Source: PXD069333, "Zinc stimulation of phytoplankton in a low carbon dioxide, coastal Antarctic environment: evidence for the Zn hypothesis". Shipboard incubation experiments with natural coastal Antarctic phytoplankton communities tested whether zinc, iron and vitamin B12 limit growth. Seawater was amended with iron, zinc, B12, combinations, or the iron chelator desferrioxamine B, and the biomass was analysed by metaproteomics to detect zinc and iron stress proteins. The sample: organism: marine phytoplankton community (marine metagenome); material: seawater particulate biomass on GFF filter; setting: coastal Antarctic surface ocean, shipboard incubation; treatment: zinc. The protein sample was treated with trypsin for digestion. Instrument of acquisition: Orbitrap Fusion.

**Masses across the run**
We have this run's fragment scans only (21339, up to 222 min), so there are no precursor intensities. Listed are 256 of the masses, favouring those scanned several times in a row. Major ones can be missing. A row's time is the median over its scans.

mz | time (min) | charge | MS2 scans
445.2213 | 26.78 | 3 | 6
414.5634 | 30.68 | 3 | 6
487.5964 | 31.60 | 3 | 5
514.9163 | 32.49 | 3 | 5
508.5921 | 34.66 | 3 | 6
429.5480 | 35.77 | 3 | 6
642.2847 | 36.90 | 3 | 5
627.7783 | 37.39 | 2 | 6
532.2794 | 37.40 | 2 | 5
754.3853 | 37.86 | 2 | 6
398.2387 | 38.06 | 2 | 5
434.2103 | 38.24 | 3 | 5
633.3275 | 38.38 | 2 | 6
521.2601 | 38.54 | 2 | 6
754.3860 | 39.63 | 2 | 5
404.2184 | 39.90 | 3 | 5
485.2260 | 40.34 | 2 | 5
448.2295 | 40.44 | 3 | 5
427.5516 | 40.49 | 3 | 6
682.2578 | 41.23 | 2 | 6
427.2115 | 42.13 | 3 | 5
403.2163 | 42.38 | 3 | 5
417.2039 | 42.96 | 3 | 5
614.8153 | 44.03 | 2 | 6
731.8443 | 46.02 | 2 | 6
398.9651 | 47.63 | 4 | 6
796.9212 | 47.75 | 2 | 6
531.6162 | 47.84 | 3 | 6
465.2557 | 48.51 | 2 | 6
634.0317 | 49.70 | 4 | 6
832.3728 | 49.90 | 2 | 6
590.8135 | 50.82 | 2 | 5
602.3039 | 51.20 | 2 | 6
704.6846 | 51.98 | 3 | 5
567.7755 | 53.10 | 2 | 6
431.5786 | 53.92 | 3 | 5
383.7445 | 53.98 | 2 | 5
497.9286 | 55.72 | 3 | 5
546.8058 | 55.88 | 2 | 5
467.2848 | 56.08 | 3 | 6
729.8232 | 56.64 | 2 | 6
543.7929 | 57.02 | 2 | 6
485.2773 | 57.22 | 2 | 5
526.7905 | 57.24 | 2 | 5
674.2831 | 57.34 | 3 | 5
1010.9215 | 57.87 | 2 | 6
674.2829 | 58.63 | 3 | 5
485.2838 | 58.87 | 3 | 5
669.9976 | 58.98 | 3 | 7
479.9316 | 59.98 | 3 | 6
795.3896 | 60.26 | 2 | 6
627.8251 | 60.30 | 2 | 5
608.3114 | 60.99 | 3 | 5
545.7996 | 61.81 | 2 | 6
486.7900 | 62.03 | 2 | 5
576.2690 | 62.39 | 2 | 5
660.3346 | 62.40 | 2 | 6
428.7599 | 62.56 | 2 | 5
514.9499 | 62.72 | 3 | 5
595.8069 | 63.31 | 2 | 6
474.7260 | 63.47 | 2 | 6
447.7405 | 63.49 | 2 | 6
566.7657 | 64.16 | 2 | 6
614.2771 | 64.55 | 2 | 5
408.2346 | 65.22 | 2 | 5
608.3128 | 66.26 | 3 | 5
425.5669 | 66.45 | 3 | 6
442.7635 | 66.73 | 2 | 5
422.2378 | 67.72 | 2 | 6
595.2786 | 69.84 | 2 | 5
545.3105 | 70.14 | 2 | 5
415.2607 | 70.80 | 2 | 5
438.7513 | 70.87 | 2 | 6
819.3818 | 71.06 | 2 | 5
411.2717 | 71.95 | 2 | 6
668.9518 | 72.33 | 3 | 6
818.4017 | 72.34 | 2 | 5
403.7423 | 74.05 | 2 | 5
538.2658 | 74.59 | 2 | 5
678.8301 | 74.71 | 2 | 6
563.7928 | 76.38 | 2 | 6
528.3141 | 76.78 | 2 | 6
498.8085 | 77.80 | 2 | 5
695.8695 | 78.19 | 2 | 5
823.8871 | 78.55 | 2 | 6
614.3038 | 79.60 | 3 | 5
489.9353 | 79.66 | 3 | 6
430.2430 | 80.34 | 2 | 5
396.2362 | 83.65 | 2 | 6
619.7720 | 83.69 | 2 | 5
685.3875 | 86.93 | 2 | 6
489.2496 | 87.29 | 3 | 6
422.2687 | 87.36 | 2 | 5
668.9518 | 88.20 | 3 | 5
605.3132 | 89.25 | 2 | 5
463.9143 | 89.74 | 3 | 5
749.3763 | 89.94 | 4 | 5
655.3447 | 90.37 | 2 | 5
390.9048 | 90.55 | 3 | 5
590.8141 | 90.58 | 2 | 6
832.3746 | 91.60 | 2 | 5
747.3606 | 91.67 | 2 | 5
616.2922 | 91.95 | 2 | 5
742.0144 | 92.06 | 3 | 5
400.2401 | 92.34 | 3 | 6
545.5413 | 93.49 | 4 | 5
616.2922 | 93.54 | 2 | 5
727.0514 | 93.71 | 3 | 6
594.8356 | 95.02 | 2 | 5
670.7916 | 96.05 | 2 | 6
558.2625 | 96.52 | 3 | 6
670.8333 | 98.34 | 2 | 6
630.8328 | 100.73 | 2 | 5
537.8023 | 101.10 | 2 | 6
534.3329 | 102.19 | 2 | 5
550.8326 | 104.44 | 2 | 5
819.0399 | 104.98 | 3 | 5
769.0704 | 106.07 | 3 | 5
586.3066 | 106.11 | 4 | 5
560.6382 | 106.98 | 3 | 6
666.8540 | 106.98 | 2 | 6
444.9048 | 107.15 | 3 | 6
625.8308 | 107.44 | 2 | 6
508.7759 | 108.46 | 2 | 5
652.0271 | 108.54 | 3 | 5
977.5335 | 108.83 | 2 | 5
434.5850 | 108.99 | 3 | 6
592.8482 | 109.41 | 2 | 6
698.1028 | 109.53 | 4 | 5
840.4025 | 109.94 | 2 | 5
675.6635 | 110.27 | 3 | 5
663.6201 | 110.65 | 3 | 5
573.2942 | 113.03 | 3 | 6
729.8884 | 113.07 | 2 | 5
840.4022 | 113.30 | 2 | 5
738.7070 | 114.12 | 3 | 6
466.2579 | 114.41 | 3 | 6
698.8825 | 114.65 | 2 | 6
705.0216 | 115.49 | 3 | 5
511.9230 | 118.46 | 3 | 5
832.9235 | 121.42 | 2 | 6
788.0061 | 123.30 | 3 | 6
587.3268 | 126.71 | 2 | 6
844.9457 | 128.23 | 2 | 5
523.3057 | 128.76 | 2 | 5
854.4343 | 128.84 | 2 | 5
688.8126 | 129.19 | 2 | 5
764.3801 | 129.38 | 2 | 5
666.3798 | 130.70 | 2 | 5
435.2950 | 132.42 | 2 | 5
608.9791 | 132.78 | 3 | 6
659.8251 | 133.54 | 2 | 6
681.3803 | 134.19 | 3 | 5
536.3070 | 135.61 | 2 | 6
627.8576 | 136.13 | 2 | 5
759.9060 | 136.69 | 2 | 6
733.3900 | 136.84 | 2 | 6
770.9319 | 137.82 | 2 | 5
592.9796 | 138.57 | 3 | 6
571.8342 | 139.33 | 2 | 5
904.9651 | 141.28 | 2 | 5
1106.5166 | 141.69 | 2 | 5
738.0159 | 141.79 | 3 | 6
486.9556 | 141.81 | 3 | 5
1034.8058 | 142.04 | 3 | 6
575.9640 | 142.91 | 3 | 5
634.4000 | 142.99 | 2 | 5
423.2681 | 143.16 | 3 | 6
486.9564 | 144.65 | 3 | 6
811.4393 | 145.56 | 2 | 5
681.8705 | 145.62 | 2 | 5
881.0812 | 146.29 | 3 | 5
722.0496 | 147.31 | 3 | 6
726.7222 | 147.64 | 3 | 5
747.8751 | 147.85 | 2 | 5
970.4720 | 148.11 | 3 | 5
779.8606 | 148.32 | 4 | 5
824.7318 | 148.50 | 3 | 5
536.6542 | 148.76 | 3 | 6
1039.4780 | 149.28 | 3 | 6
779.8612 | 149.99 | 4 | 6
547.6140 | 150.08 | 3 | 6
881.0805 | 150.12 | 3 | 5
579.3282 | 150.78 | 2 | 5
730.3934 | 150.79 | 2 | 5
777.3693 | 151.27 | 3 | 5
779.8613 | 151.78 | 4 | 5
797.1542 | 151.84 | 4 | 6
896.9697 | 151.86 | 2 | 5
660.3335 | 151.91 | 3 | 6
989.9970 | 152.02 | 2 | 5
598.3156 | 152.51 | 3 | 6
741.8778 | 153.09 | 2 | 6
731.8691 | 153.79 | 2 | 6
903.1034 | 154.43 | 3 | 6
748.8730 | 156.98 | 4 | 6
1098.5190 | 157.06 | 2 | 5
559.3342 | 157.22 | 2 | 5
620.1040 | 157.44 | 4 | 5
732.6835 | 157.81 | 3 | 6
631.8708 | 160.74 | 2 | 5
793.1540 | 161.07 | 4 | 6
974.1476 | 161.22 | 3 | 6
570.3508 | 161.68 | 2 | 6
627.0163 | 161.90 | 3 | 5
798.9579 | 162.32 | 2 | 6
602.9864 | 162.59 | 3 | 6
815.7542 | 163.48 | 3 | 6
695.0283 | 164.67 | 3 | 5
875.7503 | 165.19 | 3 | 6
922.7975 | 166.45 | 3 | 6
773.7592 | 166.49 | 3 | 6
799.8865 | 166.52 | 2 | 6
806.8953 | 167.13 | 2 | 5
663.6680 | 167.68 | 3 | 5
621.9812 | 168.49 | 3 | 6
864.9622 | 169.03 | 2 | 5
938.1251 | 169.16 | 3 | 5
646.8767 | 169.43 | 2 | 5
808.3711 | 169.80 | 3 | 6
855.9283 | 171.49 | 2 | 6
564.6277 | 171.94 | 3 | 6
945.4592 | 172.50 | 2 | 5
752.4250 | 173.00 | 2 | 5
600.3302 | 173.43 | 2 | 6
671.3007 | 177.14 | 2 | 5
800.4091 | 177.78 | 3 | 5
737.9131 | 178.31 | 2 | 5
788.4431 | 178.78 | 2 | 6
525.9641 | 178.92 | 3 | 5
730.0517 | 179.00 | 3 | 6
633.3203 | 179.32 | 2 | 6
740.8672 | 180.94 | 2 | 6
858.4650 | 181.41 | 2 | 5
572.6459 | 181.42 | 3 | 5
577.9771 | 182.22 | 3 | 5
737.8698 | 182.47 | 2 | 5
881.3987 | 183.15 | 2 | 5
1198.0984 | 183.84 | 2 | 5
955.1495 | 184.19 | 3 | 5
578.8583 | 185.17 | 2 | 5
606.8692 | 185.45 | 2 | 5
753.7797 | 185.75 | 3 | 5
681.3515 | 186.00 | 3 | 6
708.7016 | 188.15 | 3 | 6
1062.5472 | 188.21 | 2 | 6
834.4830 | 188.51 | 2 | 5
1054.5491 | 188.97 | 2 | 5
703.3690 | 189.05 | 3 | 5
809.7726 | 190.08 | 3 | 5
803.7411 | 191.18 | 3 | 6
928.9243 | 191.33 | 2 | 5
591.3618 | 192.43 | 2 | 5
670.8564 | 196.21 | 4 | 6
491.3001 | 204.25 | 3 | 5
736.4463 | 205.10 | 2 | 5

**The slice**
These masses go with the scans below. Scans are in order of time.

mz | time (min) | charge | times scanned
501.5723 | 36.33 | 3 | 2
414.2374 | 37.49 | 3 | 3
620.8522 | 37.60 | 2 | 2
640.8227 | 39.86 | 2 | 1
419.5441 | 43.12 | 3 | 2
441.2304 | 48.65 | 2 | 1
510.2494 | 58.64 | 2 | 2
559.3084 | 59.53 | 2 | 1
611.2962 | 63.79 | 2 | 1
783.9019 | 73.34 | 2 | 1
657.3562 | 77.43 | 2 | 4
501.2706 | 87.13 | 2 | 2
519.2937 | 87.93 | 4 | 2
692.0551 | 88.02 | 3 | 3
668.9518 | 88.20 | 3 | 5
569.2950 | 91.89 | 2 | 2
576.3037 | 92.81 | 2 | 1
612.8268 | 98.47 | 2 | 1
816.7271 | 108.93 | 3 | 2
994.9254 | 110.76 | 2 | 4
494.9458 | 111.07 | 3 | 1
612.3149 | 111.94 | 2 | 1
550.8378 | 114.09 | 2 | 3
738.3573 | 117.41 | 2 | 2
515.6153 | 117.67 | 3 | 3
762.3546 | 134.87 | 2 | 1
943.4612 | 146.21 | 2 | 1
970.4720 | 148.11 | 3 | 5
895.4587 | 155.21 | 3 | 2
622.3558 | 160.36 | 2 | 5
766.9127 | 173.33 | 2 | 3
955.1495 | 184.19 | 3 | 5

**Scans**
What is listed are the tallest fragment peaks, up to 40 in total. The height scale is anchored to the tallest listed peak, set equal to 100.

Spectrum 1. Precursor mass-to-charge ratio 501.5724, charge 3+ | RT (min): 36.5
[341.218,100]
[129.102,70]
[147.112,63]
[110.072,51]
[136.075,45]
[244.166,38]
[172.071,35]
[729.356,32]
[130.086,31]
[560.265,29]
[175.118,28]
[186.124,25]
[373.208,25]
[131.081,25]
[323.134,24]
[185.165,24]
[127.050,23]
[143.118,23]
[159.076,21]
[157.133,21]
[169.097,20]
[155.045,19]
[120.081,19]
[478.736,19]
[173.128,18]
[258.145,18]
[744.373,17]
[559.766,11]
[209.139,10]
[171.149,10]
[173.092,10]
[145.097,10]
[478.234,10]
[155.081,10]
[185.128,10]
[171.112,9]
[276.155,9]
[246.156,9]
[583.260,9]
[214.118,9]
Candidate sequences:
1. GNNVYGPHQYPEK (confidence 99%)
Peak assignments:
ion	m/z
y1	147.112
y2	276.155
y3	373.208
y8^2	478.234
y9^2	559.766
b2	172.071
y1-H2O	129.102
y1-NH3	130.086
y2-H2O	258.145
b2-NH3	155.045
Imm-H	110.072
Imm-Y	136.075

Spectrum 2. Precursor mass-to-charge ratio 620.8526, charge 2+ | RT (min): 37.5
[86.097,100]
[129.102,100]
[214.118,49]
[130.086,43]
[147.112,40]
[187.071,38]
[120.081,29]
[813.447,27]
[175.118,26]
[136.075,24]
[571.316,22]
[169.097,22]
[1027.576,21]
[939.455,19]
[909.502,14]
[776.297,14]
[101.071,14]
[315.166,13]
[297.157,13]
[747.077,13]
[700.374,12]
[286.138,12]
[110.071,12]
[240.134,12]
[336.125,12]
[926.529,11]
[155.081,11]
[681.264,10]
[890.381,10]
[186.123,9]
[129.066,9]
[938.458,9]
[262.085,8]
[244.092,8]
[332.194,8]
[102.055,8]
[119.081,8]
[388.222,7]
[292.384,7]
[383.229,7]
Candidate sequences:
1. VNTLIRPDGQK (confidence 99%)
Peak assignments:
ion	m/z
y1	147.112
y3	332.194
y6	700.374
y7	813.447
y8	926.529
y9	1027.576
y10^2	571.316
b2	214.118
b3	315.166
b8	909.502
y1-H2O	129.102
y1-NH3	130.086
b3-H2O	297.157
a2	186.123
Imm-L/I	86.097
Imm-Q	101.071

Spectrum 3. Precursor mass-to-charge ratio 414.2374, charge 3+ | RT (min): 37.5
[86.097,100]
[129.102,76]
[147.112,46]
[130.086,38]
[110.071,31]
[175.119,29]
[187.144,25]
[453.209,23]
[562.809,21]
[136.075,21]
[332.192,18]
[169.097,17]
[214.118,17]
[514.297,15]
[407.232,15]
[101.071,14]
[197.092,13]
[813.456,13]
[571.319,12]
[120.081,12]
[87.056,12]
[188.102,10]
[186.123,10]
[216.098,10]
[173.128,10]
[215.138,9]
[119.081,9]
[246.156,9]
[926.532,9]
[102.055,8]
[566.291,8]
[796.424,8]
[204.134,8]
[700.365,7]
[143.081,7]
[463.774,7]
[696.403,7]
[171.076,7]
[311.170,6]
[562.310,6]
Same neutral mass as scan 2, in a different charge state and at about the same time. Shared peaks include scan 2's b2, y1, y3, y6, y7, y8 and y10^2.
Candidate sequences:
1. VNTLIRPDGQK (confidence 99%)
Peak assignments:
ion	m/z
y1	147.112
y3	332.192
y6	700.365
y7	813.456
y7^2	407.232
y8	926.532
y8^2	463.774
y9^2	514.297
y10^2	571.319
b2	214.118
y1-H2O	129.102
y1-NH3	130.086
y7-NH3	796.424
y10-H2O^2	562.310
y10-NH3^2	562.809
b2-NH3	197.092
a2	186.123
internal-TL-CO	187.144
internal-NT-CO	188.102
internal-TL	215.138
internal-NT	216.098
Imm-L/I	86.097
Imm-N	87.056
Imm-Q	101.071

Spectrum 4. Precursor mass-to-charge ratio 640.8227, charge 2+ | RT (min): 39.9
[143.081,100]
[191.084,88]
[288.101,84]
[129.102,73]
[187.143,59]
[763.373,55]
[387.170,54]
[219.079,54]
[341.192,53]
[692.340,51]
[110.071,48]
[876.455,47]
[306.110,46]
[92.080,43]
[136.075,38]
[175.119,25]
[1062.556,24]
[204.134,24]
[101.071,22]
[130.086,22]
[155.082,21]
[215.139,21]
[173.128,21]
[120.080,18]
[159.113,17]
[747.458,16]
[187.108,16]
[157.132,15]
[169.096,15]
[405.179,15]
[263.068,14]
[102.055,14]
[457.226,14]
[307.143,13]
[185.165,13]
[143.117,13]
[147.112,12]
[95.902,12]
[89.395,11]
Candidate sequences:
1. SMSVIAHVDHGK (confidence 99%)
Peak assignments:
ion	m/z
y1	147.112
y2	204.134
y3	341.192
y6	692.340
y7	763.373
y8	876.455
y10	1062.556
b2	219.079
b3	306.110
b4	405.179
y1-H2O	129.102
y1-NH3	130.086
y2-NH3	187.108
b3-H2O	288.101
b4-H2O	387.170
a2	191.084
Imm-H	110.071

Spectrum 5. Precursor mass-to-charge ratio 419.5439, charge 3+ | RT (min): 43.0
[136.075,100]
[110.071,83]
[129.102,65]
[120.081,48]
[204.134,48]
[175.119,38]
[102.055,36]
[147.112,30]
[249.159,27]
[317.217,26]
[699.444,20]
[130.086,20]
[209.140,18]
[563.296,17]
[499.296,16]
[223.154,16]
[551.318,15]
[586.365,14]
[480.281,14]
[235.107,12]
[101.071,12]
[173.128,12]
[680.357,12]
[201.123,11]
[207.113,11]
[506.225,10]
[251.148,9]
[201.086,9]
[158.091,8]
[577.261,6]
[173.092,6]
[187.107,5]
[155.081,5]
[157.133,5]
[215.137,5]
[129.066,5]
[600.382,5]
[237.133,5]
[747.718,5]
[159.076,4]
Candidate sequences:
1. MKETSEAYLGK (confidence 75%)
2. M(+15.99)KETAEAYLGK (confidence 10%)
Peak assignments (top candidate):
ion	m/z
y1	147.112
y2	204.134
y3	317.217
y4	480.281
y5	551.318
y6	680.357
y10^2	563.296
b5	577.261
y1-H2O	129.102
y1-NH3	130.086
y2-NH3	187.107
Imm-E	102.055
Imm-Y	136.075

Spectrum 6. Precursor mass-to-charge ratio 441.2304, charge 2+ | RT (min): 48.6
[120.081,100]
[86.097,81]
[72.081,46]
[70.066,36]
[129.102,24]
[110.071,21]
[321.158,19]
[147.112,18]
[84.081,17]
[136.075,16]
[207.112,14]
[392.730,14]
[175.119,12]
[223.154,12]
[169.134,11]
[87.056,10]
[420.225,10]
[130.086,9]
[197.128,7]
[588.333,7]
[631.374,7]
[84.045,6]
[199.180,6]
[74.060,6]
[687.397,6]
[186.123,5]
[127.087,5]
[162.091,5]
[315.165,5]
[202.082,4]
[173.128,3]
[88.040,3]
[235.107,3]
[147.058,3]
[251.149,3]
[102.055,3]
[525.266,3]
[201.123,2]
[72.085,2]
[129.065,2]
Candidate sequences:
1. FSLNC(+57.02)IK (confidence 15%)
2. FSNIVC(+71.04)K (confidence 10%)
3. FSNLVC(+71.04)K (confidence 10%)
4. SFLNC(+57.02)LK (confidence 10%)
Peak assignments (top candidate):
ion	m/z
y1	147.112
y3	420.225
b2	235.107
y1-H2O	129.102
y1-NH3	130.086
a2	207.112
internal-SL-CO	173.128
internal-SL	201.123
internal-SLN	315.165
Imm-K-NH3	84.081
Imm-L/I	86.097
Imm-N	87.056
Imm-F	120.081

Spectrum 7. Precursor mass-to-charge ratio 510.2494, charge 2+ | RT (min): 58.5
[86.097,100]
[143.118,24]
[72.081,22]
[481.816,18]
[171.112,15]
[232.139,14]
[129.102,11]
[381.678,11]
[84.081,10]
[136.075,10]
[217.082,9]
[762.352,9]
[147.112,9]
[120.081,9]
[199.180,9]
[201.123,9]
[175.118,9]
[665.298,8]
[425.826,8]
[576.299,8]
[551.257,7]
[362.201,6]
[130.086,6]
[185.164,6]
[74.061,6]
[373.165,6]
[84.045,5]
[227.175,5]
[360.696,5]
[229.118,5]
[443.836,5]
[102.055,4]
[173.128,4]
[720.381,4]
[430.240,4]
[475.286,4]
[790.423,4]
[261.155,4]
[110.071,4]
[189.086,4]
Candidate sequences:
1. GISPNGFDGR (confidence 99%)
Peak assignments:
ion	m/z
y1	175.118
y2	232.139
y5	551.257
y6	665.298
y7	762.352
y7^2	381.678
b2	171.112
y7-NH3^2	373.165
a2	143.118
internal-IS-CO	173.128
internal-IS	201.123
Imm-L/I	86.097
Imm-F	120.081

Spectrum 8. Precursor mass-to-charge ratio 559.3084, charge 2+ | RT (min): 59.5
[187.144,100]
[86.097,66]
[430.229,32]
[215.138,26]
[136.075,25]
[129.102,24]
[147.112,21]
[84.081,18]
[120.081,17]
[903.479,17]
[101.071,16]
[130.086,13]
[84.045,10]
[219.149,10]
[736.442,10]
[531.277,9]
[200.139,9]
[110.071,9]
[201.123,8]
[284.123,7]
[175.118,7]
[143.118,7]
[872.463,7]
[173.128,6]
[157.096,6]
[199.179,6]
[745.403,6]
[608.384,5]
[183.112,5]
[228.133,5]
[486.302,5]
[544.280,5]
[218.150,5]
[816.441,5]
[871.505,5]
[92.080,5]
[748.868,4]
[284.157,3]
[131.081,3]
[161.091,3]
Candidate sequences:
1. TLSATLTPADK (confidence 98%)
Peak assignments:
ion	m/z
y1	147.112
y4	430.229
y5	531.277
y7	745.403
y8	816.441
y9	903.479
b2	215.138
y1-H2O	129.102
y1-NH3	130.086
b3-H2O	284.157
a2	187.144
internal-LS-CO	173.128
internal-LS-H2O	183.112
internal-LS	201.123
internal-PAD	284.123
Imm-K-NH3	84.081
Imm-L/I	86.097

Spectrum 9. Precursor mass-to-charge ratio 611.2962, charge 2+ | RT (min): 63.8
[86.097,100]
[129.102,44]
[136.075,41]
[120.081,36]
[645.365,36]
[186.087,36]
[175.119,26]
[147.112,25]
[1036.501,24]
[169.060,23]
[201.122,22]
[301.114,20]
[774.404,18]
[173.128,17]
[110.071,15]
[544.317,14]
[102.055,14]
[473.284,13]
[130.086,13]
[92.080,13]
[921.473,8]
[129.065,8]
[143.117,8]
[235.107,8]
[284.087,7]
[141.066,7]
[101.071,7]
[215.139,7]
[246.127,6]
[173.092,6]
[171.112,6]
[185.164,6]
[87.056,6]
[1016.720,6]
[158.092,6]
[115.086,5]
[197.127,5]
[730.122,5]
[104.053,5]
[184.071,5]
Candidate sequences:
1. GQDFETAGQLR (confidence 99%)
Peak assignments:
ion	m/z
y1	175.119
y4	473.284
y5	544.317
y6	645.365
y7	774.404
y8	921.473
y9	1036.501
b2	186.087
b3	301.114
b2-NH3	169.060
b3-NH3	284.087
a2	158.092
internal-AG	129.065
internal-TA	173.092
Imm-L/I	86.097
Imm-Q	101.071
Imm-E	102.055
Imm-F	120.081

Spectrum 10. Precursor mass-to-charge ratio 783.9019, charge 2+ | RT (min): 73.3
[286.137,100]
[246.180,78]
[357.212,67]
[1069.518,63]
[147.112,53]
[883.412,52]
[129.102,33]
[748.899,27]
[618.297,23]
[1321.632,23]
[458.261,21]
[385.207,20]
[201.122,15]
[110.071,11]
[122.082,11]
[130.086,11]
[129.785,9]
Candidate sequences:
1. LGDVISVHQC(+57.02)PDVK (confidence 99%)
Peak assignments:
ion	m/z
y1	147.112
y2	246.180
y4	458.261
y5	618.297
y7	883.412
y9	1069.518
b3	286.137
b4	385.207
b12	1321.632
y1-H2O	129.102
y1-NH3	130.086
a4	357.212
internal-IS	201.122
Imm-H	110.071

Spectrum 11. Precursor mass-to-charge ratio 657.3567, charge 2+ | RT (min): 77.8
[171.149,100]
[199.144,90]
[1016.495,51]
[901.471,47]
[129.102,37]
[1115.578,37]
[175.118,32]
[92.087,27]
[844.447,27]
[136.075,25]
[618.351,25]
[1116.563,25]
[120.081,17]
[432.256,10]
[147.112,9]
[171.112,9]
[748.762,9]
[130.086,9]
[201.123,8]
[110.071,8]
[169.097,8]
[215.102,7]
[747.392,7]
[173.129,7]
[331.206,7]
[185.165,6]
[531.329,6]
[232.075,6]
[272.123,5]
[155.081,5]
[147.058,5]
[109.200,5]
Candidate sequences:
1. VVVDGPESVTGVR (confidence 99%)
Peak assignments:
ion	m/z
y1	175.118
y3	331.206
y4	432.256
y5	531.329
y6	618.351
y7	747.392
y8	844.447
y9	901.471
y10	1016.495
y11	1115.578
b2	199.144
a2	171.149
internal-GP	155.081
internal-VT-CO	173.129
internal-VT	201.123
internal-VD	215.102
internal-VDG	272.123

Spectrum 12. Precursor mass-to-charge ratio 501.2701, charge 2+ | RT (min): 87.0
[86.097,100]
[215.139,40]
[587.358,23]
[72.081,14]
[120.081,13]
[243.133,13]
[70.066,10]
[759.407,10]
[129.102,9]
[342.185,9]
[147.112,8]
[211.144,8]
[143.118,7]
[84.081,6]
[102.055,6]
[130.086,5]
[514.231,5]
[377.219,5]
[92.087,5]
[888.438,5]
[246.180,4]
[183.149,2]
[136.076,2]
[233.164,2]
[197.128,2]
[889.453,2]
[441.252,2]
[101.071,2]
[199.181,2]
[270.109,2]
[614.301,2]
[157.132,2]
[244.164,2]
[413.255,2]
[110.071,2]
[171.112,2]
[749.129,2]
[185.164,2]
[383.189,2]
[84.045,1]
Candidate sequences:
1. LEGDPLMVK (confidence 99%)
Peak assignments:
ion	m/z
y1	147.112
y2	246.180
y3	377.219
y5	587.358
y7	759.407
y8	888.438
b2	243.133
y1-H2O	129.102
y1-NH3	130.086
a2	215.139
internal-PL-CO	183.149
internal-PL	211.144
internal-GDP	270.109
internal-PLM	342.185
internal-GDPL	383.189
internal-PLMV	441.252
Imm-P	70.066
Imm-V	72.081
Imm-E-H2O	84.045
Imm-K-NH3	84.081
Imm-L/I	86.097
Imm-E	102.055

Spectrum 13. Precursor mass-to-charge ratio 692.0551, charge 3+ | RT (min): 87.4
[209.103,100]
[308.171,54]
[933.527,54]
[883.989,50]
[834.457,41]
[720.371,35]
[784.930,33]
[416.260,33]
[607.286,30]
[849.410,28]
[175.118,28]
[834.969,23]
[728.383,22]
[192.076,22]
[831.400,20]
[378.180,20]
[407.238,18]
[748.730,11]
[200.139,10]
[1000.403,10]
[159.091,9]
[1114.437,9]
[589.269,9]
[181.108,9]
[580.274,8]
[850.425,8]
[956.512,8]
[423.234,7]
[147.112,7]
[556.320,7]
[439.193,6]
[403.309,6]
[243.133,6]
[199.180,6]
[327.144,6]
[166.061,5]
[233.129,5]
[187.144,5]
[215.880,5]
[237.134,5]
Candidate sequences:
1. AHVVVIAATNRPNSIDGALR (confidence 90%)
Peak assignments:
ion	m/z
y1	175.118
y4	416.260
y14^2	728.383
y15^2	784.930
y16^2	834.457
y17^2	883.989
y18^2	933.527
b2	209.103
b3	308.171
b4	407.238
a2	181.108
internal-HV	237.134

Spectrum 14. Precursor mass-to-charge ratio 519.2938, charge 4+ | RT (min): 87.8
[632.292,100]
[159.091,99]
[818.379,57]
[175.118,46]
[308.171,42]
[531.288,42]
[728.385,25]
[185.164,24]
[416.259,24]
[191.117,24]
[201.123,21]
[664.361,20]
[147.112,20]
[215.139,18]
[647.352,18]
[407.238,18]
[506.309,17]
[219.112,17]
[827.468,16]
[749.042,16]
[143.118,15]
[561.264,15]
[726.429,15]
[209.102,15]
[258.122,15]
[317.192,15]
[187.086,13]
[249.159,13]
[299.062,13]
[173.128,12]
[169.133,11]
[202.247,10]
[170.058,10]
Same neutral mass as scan 13, in a different charge state and at about the same time. The peaks in common include scan 13's b2, b3, b4, y1, y4 and y14^2.
Candidate sequences:
1. AHVVVIAATNRPNSIDGALR (confidence 90%)
Peak assignments:
ion	m/z
y1	175.118
y4	416.259
y5	531.288
y14^2	728.385
b2	209.102
b3	308.171
b4	407.238
b5	506.309

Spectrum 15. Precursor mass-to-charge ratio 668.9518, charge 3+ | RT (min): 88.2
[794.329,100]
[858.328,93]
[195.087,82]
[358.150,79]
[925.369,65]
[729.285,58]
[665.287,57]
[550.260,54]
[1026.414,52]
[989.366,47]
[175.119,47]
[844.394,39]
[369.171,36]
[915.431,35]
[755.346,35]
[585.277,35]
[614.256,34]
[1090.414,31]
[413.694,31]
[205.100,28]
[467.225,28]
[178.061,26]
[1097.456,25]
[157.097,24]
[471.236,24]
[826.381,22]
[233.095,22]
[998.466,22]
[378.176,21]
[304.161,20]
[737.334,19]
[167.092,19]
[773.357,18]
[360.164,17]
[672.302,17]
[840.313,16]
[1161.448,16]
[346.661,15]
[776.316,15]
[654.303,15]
Candidate sequences:
1. GHYLNSTAATMEDM(+15.99)YER (confidence 99%)
Peak assignments:
ion	m/z
y1	175.119
y2	304.161
y3	467.225
y4	614.256
y5	729.285
y6	858.328
y7	989.366
y8	1090.414
y9	1161.448
b2	195.087
b3	358.150
b4	471.236
b5	585.277
b6	672.302
b7	773.357
b8	844.394
b9	915.431
y4-CH4SO	550.260
y5-CH4SO	665.287
y6-CH4SO	794.329
y6-H2O	840.313
y7-CH4SO	925.369
y8-CH4SO	1026.414
y9-CH4SO	1097.456
b6-H2O	654.303
b7-H2O	755.346
b7-H2O^2	378.176
b8-H2O	826.381
b8-H2O^2	413.694
b10-H2O	998.466
a2	167.092
internal-TM-CO	205.100
internal-TM	233.095

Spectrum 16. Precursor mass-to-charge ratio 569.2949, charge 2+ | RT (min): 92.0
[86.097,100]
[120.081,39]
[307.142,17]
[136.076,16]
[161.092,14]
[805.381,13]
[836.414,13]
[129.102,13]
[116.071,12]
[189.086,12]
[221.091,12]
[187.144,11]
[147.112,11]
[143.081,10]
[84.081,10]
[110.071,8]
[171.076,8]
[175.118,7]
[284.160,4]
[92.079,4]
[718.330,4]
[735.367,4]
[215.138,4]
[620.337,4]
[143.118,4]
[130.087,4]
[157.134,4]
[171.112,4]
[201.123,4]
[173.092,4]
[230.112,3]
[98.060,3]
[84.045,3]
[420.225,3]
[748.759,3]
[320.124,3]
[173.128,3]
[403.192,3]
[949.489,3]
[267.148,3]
Candidate sequences:
1. STLTDSLIC(+57.02)K (confidence 99%)
Peak assignments:
ion	m/z
y1	147.112
y2	307.142
y3	420.225
y5	620.337
y6	735.367
y7	836.414
y8	949.489
b2	189.086
y1-H2O	129.102
y1-NH3	130.087
b2-H2O	171.076
b3-H2O	284.160
a2	161.092
internal-SL-CO	173.128
internal-TL-CO	187.144
internal-SL	201.123
internal-TL	215.138
Imm-K-NH3	84.081
Imm-L/I	86.097

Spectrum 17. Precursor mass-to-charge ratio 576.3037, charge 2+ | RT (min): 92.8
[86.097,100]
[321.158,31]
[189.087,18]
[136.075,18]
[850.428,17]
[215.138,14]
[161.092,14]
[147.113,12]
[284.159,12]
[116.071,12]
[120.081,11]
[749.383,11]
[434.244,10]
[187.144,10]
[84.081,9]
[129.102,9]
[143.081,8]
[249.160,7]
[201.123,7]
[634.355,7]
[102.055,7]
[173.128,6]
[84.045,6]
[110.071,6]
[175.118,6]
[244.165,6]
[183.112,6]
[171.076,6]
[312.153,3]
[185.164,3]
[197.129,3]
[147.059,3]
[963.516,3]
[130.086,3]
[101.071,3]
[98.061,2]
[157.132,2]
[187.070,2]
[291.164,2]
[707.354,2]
Relative to scan 16, this peptide measures about 14.02 Da heavier. Recurring here: scan 16's b2 and y1. Shifted by that mass: that scan's y2 to 321.158, y3 to 434.244, y5 to 634.355, y6 to 749.383, y7 to 850.428.
Candidate sequences:
1. STLTDSLIC(+71.04)K (confidence 90%)
Peak assignments:
ion	m/z
y1	147.113
y2	321.158
y3	434.244
y5	634.355
y6	749.383
y7	850.428
y8	963.516
b2	189.087
y1-H2O	129.102
y1-NH3	130.086
b2-H2O	171.076
b3-H2O	284.159
a2	161.092
internal-SL-CO	173.128
internal-SL-H2O	183.112
internal-TL-CO	187.144
internal-TL-H2O	197.129
internal-SL	201.123
internal-TL	215.138
Imm-K-NH3	84.081
Imm-L/I	86.097

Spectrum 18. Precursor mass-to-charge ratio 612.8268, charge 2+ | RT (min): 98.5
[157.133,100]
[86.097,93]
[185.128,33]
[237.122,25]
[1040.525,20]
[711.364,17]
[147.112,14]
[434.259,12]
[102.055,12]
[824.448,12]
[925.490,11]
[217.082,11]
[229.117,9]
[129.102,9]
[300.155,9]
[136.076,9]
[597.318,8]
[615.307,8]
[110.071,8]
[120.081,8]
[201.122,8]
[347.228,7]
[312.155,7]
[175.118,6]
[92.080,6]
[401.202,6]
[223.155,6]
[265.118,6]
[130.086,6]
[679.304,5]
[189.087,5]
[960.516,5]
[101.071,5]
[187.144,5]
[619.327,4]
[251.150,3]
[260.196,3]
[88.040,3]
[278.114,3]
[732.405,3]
Candidate sequences:
1. ALDTLNYSSIK (confidence 99%)
Peak assignments:
ion	m/z
y1	147.112
y2	260.196
y3	347.228
y4	434.259
y5	597.318
y6	711.364
y7	824.448
y8	925.490
y9	1040.525
b2	185.128
b3	300.155
b4	401.202
y1-H2O	129.102
y1-NH3	130.086
a2	157.133
internal-DT-CO	189.087
internal-SI	201.122
internal-DT	217.082
internal-LD	229.117
internal-NY	278.114
Imm-L/I	86.097
Imm-D	88.040
Imm-Y	136.076

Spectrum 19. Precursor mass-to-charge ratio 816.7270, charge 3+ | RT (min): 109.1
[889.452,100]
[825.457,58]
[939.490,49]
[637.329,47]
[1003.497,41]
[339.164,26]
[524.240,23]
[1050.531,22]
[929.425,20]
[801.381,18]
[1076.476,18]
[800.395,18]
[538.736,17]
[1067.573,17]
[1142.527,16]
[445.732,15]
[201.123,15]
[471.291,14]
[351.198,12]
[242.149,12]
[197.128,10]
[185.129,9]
Candidate sequences:
1. DGHTLLYEM(+15.99)QIQNPTANM(+15.99)IAR (confidence 90%)
Peak assignments:
ion	m/z
y8	889.452
y9	1003.497
b5	524.240
b6	637.329
b7	800.395
b8	929.425
b9	1076.476
b9^2	538.736
y8-CH4SO	825.457
internal-IA	185.129
internal-QI	242.149

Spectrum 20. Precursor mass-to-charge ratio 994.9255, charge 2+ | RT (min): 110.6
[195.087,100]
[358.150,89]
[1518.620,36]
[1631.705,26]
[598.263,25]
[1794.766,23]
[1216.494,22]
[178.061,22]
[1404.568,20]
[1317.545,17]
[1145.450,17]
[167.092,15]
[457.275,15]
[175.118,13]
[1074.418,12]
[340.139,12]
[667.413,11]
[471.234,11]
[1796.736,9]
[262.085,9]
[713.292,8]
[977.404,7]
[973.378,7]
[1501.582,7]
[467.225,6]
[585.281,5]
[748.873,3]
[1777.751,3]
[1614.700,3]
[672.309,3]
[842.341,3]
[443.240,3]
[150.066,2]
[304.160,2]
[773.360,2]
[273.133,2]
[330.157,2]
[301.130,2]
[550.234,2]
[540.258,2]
Relative to scan 15, this peptide measures about 16.00 Da lighter. Recurring here: scan 15's b3, b4, b5, b6, b7, y1, y2 and y3. Shifted by that mass: that scan's y4 to 598.263, y5 to 713.292, y6 to 842.341, y7 to 973.378, y8 to 1074.418.
Candidate sequences:
1. GHYLNSTAATMEDMYER (confidence 99%)
Peak assignments:
ion	m/z
y1	175.118
y2	304.160
y3	467.225
y4	598.263
y5	713.292
y6	842.341
y7	973.378
y8	1074.418
y9	1145.450
y10	1216.494
y11	1317.545
y12	1404.568
y13	1518.620
y14	1631.705
y15	1794.766
b2	195.087
b3	358.150
b4	471.234
b5	585.281
b6	672.309
b7	773.360
y13-NH3	1501.582
y15-NH3	1777.751
b3-H2O	340.139
b16-H2O	1796.736
a2	167.092
a3	330.157
a4	443.240
internal-HY-CO	273.133
internal-HY	301.130

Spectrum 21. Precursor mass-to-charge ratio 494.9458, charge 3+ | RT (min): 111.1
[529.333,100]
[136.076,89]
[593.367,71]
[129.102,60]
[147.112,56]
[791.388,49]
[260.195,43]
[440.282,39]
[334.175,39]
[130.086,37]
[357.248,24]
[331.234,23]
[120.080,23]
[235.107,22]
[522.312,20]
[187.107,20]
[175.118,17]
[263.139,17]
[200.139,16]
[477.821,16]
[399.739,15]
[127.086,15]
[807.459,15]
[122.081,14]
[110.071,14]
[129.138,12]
Candidate sequences:
1. KTVTVM(+15.99)DVVYALK (confidence 99%)
Peak assignments:
ion	m/z
y1	147.112
y2	260.195
y3	331.234
y5	593.367
y7	807.459
b5	529.333
b7	791.388
y1-H2O	129.102
y1-NH3	130.086
internal-YA	235.107
internal-VY	263.139
internal-VYA	334.175
Imm-Y	136.076

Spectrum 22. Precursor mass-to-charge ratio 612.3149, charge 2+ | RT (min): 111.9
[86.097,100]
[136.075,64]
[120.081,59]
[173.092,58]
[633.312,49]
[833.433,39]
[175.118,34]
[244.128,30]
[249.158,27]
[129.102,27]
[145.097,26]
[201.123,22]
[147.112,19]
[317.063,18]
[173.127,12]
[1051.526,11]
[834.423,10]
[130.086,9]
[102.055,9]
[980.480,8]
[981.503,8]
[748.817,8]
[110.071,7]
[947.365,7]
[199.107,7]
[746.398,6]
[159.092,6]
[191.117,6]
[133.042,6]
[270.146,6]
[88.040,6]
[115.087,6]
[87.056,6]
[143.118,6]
Candidate sequences:
1. TAAFSIGC(+57.02)LQR (confidence 99%)
Peak assignments:
ion	m/z
y1	175.118
y5	633.312
y6	746.398
y7	833.433
y9	1051.526
b2	173.092
b3	244.128
a2	145.097
internal-SI-CO	173.127
internal-SI	201.123
Imm-L/I	86.097
Imm-F	120.081
Imm-C(cam)	133.042

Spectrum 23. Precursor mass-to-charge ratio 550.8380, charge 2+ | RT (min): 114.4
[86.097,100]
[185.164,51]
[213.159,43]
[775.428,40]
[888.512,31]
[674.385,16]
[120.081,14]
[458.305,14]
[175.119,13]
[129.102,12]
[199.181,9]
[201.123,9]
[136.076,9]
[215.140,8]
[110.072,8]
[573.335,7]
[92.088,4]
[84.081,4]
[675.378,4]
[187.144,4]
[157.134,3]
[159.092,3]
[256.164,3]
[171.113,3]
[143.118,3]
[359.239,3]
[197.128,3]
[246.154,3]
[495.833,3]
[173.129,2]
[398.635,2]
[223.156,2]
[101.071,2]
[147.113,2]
Candidate sequences:
1. VLITTDVLAR (confidence 99%)
Peak assignments:
ion	m/z
y1	175.119
y2	246.154
y3	359.239
y4	458.305
y5	573.335
y6	674.385
y7	775.428
y8	888.512
b2	213.159
a2	185.164
internal-IT-CO	187.144
internal-IT-H2O	197.128
internal-IT	215.140
Imm-L/I	86.097

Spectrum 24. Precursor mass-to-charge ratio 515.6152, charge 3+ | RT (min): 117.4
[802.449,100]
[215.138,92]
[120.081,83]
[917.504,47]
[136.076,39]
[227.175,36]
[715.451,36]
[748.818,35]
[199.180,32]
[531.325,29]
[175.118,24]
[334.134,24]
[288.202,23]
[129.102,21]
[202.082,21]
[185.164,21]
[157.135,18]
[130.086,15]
Candidate sequences:
1. TIHRFSTTPTNLR with an M+1 precursor (confidence 35%)
Peak assignments:
ion	m/z
y1	175.118
y2	288.202
y7	802.449
b2	215.138
Imm-F	120.081

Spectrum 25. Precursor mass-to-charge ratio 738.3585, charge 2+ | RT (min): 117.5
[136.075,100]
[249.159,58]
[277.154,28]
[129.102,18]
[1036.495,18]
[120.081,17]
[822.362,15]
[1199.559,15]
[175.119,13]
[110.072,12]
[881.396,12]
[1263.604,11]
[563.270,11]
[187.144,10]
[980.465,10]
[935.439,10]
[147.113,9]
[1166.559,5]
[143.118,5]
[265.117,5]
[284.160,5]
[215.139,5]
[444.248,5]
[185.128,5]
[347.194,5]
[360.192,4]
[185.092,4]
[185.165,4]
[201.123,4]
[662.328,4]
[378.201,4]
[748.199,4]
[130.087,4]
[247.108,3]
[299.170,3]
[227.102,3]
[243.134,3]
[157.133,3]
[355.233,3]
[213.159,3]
Candidate sequences: not identified

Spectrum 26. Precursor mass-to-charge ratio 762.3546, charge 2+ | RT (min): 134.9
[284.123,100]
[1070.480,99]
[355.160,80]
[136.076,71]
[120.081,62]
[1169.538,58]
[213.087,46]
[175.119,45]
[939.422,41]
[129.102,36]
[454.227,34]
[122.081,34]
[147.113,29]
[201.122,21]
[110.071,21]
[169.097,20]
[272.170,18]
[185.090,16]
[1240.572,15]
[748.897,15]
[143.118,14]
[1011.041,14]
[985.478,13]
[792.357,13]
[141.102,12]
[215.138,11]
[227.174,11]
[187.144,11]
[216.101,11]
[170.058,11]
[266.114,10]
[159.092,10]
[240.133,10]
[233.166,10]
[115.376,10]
Candidate sequences:
1. DPAAVMFE(+14.02)INSC(+57.02)R (confidence 85%)
Peak assignments:
ion	m/z
y1	175.119
y6	792.357
y7	939.422
y8	1070.480
y9	1169.538
y10	1240.572
b2	213.087
b3	284.123
b4	355.160
b5	454.227
b3-H2O	266.114
a2	185.090
internal-PA-CO	141.102
internal-PA	169.097
internal-PAA	240.133
Imm-F	120.081

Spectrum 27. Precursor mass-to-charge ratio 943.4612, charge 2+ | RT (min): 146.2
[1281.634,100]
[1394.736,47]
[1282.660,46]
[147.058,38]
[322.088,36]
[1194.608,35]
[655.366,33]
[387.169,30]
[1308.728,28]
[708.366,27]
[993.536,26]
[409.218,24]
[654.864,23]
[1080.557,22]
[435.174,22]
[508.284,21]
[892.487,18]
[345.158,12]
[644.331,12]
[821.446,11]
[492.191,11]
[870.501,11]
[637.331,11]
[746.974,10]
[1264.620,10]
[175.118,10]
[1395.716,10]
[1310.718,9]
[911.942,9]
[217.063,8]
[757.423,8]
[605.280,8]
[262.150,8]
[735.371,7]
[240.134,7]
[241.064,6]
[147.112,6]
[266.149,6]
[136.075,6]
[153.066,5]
Candidate sequences:
1. AVC(+71.04)M(+15.99)ISNSTAIAEVFSR (confidence 70%)
Peak assignments:
ion	m/z
y1	175.118
y2	262.150
y3	409.218
y4	508.284
y5	637.331
y6	708.366
y7	821.446
y8	892.487
y9	993.536
y10	1080.557
y11	1194.608
y12	1281.634
y13	1394.736
b3	345.158
b4	492.191
b5	605.280
y12-NH3	1264.620
internal-C(+71.04)M(+15.99)	322.088
internal-C(+71.04)M(+15.99)I	435.174

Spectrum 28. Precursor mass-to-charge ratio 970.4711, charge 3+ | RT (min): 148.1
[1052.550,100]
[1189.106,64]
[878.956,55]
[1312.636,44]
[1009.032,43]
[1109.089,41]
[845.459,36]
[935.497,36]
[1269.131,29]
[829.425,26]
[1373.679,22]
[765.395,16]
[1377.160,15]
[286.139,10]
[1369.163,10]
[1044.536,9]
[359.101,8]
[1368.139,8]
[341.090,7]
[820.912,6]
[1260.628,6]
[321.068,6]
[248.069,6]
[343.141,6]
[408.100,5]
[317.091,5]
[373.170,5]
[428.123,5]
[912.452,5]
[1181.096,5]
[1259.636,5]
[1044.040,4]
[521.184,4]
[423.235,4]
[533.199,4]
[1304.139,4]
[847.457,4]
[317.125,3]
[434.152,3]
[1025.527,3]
Candidate sequences:
1. GVESC(+57.02)C(+57.02)LSFIVQRPTSNEPGFQLQR (confidence 99%)
Peak assignments:
ion	m/z
y7	845.459
y7^2	423.235
y12	1373.679
y13^2	765.395
y14^2	829.425
y15^2	878.956
y16^2	935.497
y17^2	1009.032
y18^2	1052.550
y19^2	1109.089
y20^2	1189.106
y21^2	1269.131
y22^2	1312.636
y23^2	1377.160
b3	286.139
b4	373.170
b5	533.199
b24^2	1368.139
y14-NH3^2	820.912
y18-NH3^2	1044.040
internal-SC(+57.02)	248.069
internal-C(+57.02)C(+57.02)	321.068
internal-SC(+57.02)C(+57.02)	408.100
internal-C(+57.02)C(+57.02)L	434.152
internal-SC(+57.02)C(+57.02)L	521.184
y18-NH3^2+i	1044.536

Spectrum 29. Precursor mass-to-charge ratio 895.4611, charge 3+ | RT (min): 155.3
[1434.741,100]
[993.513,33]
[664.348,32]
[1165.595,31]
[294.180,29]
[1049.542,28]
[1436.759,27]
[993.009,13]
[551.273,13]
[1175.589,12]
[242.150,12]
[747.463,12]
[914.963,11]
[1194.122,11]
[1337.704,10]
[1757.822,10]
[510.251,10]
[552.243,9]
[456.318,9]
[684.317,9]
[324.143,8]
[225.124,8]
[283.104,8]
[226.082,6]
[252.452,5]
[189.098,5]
Candidate sequences:
1. GNQSTVLGVAWHPTAPLVATSSTDFK (confidence 90%)
Peak assignments:
ion	m/z
y2	294.180
y4	510.251
y6	684.317
y11	1165.595
y13	1337.704
y14	1434.741
y17^2	914.963
y19^2	993.009
y20^2	1049.542
b3-NH3	283.104
internal-WH	324.143

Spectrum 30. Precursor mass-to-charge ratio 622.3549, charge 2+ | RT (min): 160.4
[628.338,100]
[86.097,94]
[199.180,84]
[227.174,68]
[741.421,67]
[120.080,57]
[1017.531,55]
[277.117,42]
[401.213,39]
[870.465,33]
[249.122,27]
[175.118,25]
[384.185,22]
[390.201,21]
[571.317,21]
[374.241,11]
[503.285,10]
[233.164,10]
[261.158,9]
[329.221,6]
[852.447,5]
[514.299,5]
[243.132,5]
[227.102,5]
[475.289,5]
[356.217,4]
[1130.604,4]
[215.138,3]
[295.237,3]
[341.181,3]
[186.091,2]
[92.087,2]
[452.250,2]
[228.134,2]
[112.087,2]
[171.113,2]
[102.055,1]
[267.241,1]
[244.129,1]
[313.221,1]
Candidate sequences:
1. LLFELGGIPER (confidence 50%)
2. LIFELGGLPER (confidence 50%)
Peak assignments (top candidate):
ion	m/z
y1	175.118
y3	401.213
y4	514.299
y5	571.317
y6	628.338
y7	741.421
y8	870.465
y9	1017.531
b2	227.174
b3	374.241
b4	503.285
y3-NH3	384.185
y8-H2O	852.447
a2	199.180
a4	475.289
internal-LG	171.113
internal-EL-CO	215.138
internal-PE	227.102
internal-LGG	228.134
internal-LF-CO	233.164
internal-EL	243.132
internal-FE-CO	249.122
internal-LF	261.158
internal-FE	277.117
internal-LFE	390.201
Imm-L/I	86.097
Imm-E	102.055
Imm-R-NH3	112.087
Imm-F	120.080

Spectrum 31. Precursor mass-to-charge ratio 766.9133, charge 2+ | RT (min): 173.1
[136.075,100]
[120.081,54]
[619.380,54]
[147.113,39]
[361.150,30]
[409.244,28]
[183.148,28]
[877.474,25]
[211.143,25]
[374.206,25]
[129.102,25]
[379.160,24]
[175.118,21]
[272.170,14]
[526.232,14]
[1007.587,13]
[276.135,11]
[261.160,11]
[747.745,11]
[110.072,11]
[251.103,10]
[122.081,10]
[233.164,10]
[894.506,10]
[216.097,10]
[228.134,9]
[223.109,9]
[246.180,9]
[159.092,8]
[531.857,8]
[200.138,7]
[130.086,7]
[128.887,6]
Candidate sequences:
1. YSQFIQFPIYVK (confidence 99%)
Peak assignments:
ion	m/z
y1	147.113
y2	246.180
y3	409.244
y5	619.380
y7	894.506
y8	1007.587
b2	251.103
b3	379.160
b4	526.232
y1-H2O	129.102
y1-NH3	130.086
y7-NH3	877.474
b3-H2O	361.150
a2	223.109
internal-PI-CO	183.148
internal-PI	211.143
internal-SQ	216.097
internal-FI-CO	233.164
internal-FI	261.160
internal-QF	276.135
internal-PIY	374.206
Imm-F	120.081
Imm-Y	136.075

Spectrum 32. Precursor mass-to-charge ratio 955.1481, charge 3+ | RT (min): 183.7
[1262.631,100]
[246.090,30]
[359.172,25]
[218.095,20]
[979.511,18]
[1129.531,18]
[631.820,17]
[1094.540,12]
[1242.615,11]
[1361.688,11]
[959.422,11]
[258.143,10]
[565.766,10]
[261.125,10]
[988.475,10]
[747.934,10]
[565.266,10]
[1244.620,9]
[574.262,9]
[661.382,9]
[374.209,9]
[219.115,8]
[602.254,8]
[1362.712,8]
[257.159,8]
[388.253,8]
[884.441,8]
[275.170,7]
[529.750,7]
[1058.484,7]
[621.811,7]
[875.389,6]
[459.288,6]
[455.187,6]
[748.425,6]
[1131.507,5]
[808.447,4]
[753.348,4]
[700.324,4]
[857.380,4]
Candidate sequences:
1. NMISGAAQADVALLM(+15.99)VPADGNFTTAIQK (confidence 99%)
Peak assignments:
ion	m/z
y2	275.170
y3	388.253
y4	459.288
y6	661.382
y7	808.447
y9	979.511
y10	1094.540
y12	1262.631
y12^2	631.820
y13	1361.688
b2	246.090
b3	359.172
b6	574.262
b10	959.422
b11	1058.484
b12	1129.531
b13	1242.615
y2-H2O	257.159
y2-NH3	258.143
y12-H2O	1244.620
a2	218.095
internal-LM(+15.99)	261.125
internal-LLM(+15.99)	374.209
internal-PADGN	455.187
internal-PADGNF	602.254

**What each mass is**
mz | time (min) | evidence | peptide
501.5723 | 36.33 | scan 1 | GNNVYGPHQYPEK
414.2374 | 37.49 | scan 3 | VNTLIRPDGQK
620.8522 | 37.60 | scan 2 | VNTLIRPDGQK
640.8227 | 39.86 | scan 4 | SMSVIAHVDHGK
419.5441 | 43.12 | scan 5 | MKETSEAYLGK (uncertain)
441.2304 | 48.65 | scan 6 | FSLNC(+57.02)IK (only a guess)
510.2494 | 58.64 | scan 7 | GISPNGFDGR
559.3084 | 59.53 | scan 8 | TLSATLTPADK
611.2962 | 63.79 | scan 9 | GQDFETAGQLR
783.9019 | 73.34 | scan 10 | LGDVISVHQC(+57.02)PDVK
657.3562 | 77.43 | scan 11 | VVVDGPESVTGVR
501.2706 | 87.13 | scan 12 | LEGDPLMVK
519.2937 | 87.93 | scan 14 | AHVVVIAATNRPNSIDGALR
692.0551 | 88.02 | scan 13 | AHVVVIAATNRPNSIDGALR
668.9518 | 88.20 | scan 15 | GHYLNSTAATMEDM(+15.99)YER
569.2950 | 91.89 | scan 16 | STLTDSLIC(+57.02)K
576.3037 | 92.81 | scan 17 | STLTDSLIC(+71.04)K
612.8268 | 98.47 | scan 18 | ALDTLNYSSIK
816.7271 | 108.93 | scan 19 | DGHTLLYEM(+15.99)QIQNPTANM(+15.99)IAR
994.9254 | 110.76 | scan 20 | GHYLNSTAATMEDMYER
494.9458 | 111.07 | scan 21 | KTVTVM(+15.99)DVVYALK
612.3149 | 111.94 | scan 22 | TAAFSIGC(+57.02)LQR
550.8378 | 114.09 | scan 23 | VLITTDVLAR
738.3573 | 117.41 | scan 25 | unassigned
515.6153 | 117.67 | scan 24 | TIHRFSTTPTNLR with an M+1 precursor (only a guess)
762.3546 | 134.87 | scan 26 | DPAAVMFE(+14.02)INSC(+57.02)R
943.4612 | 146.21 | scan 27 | AVC(+71.04)M(+15.99)ISNSTAIAEVFSR (uncertain)
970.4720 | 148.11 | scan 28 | GVESC(+57.02)C(+57.02)LSFIVQRPTSNEPGFQLQR
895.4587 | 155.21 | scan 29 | GNQSTVLGVAWHPTAPLVATSSTDFK
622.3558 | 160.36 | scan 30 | LLFELGGIPER (I or L uncertain)
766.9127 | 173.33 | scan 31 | YSQFIQFPIYVK
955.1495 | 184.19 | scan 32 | NMISGAAQADVALLM(+15.99)VPADGNFTTAIQK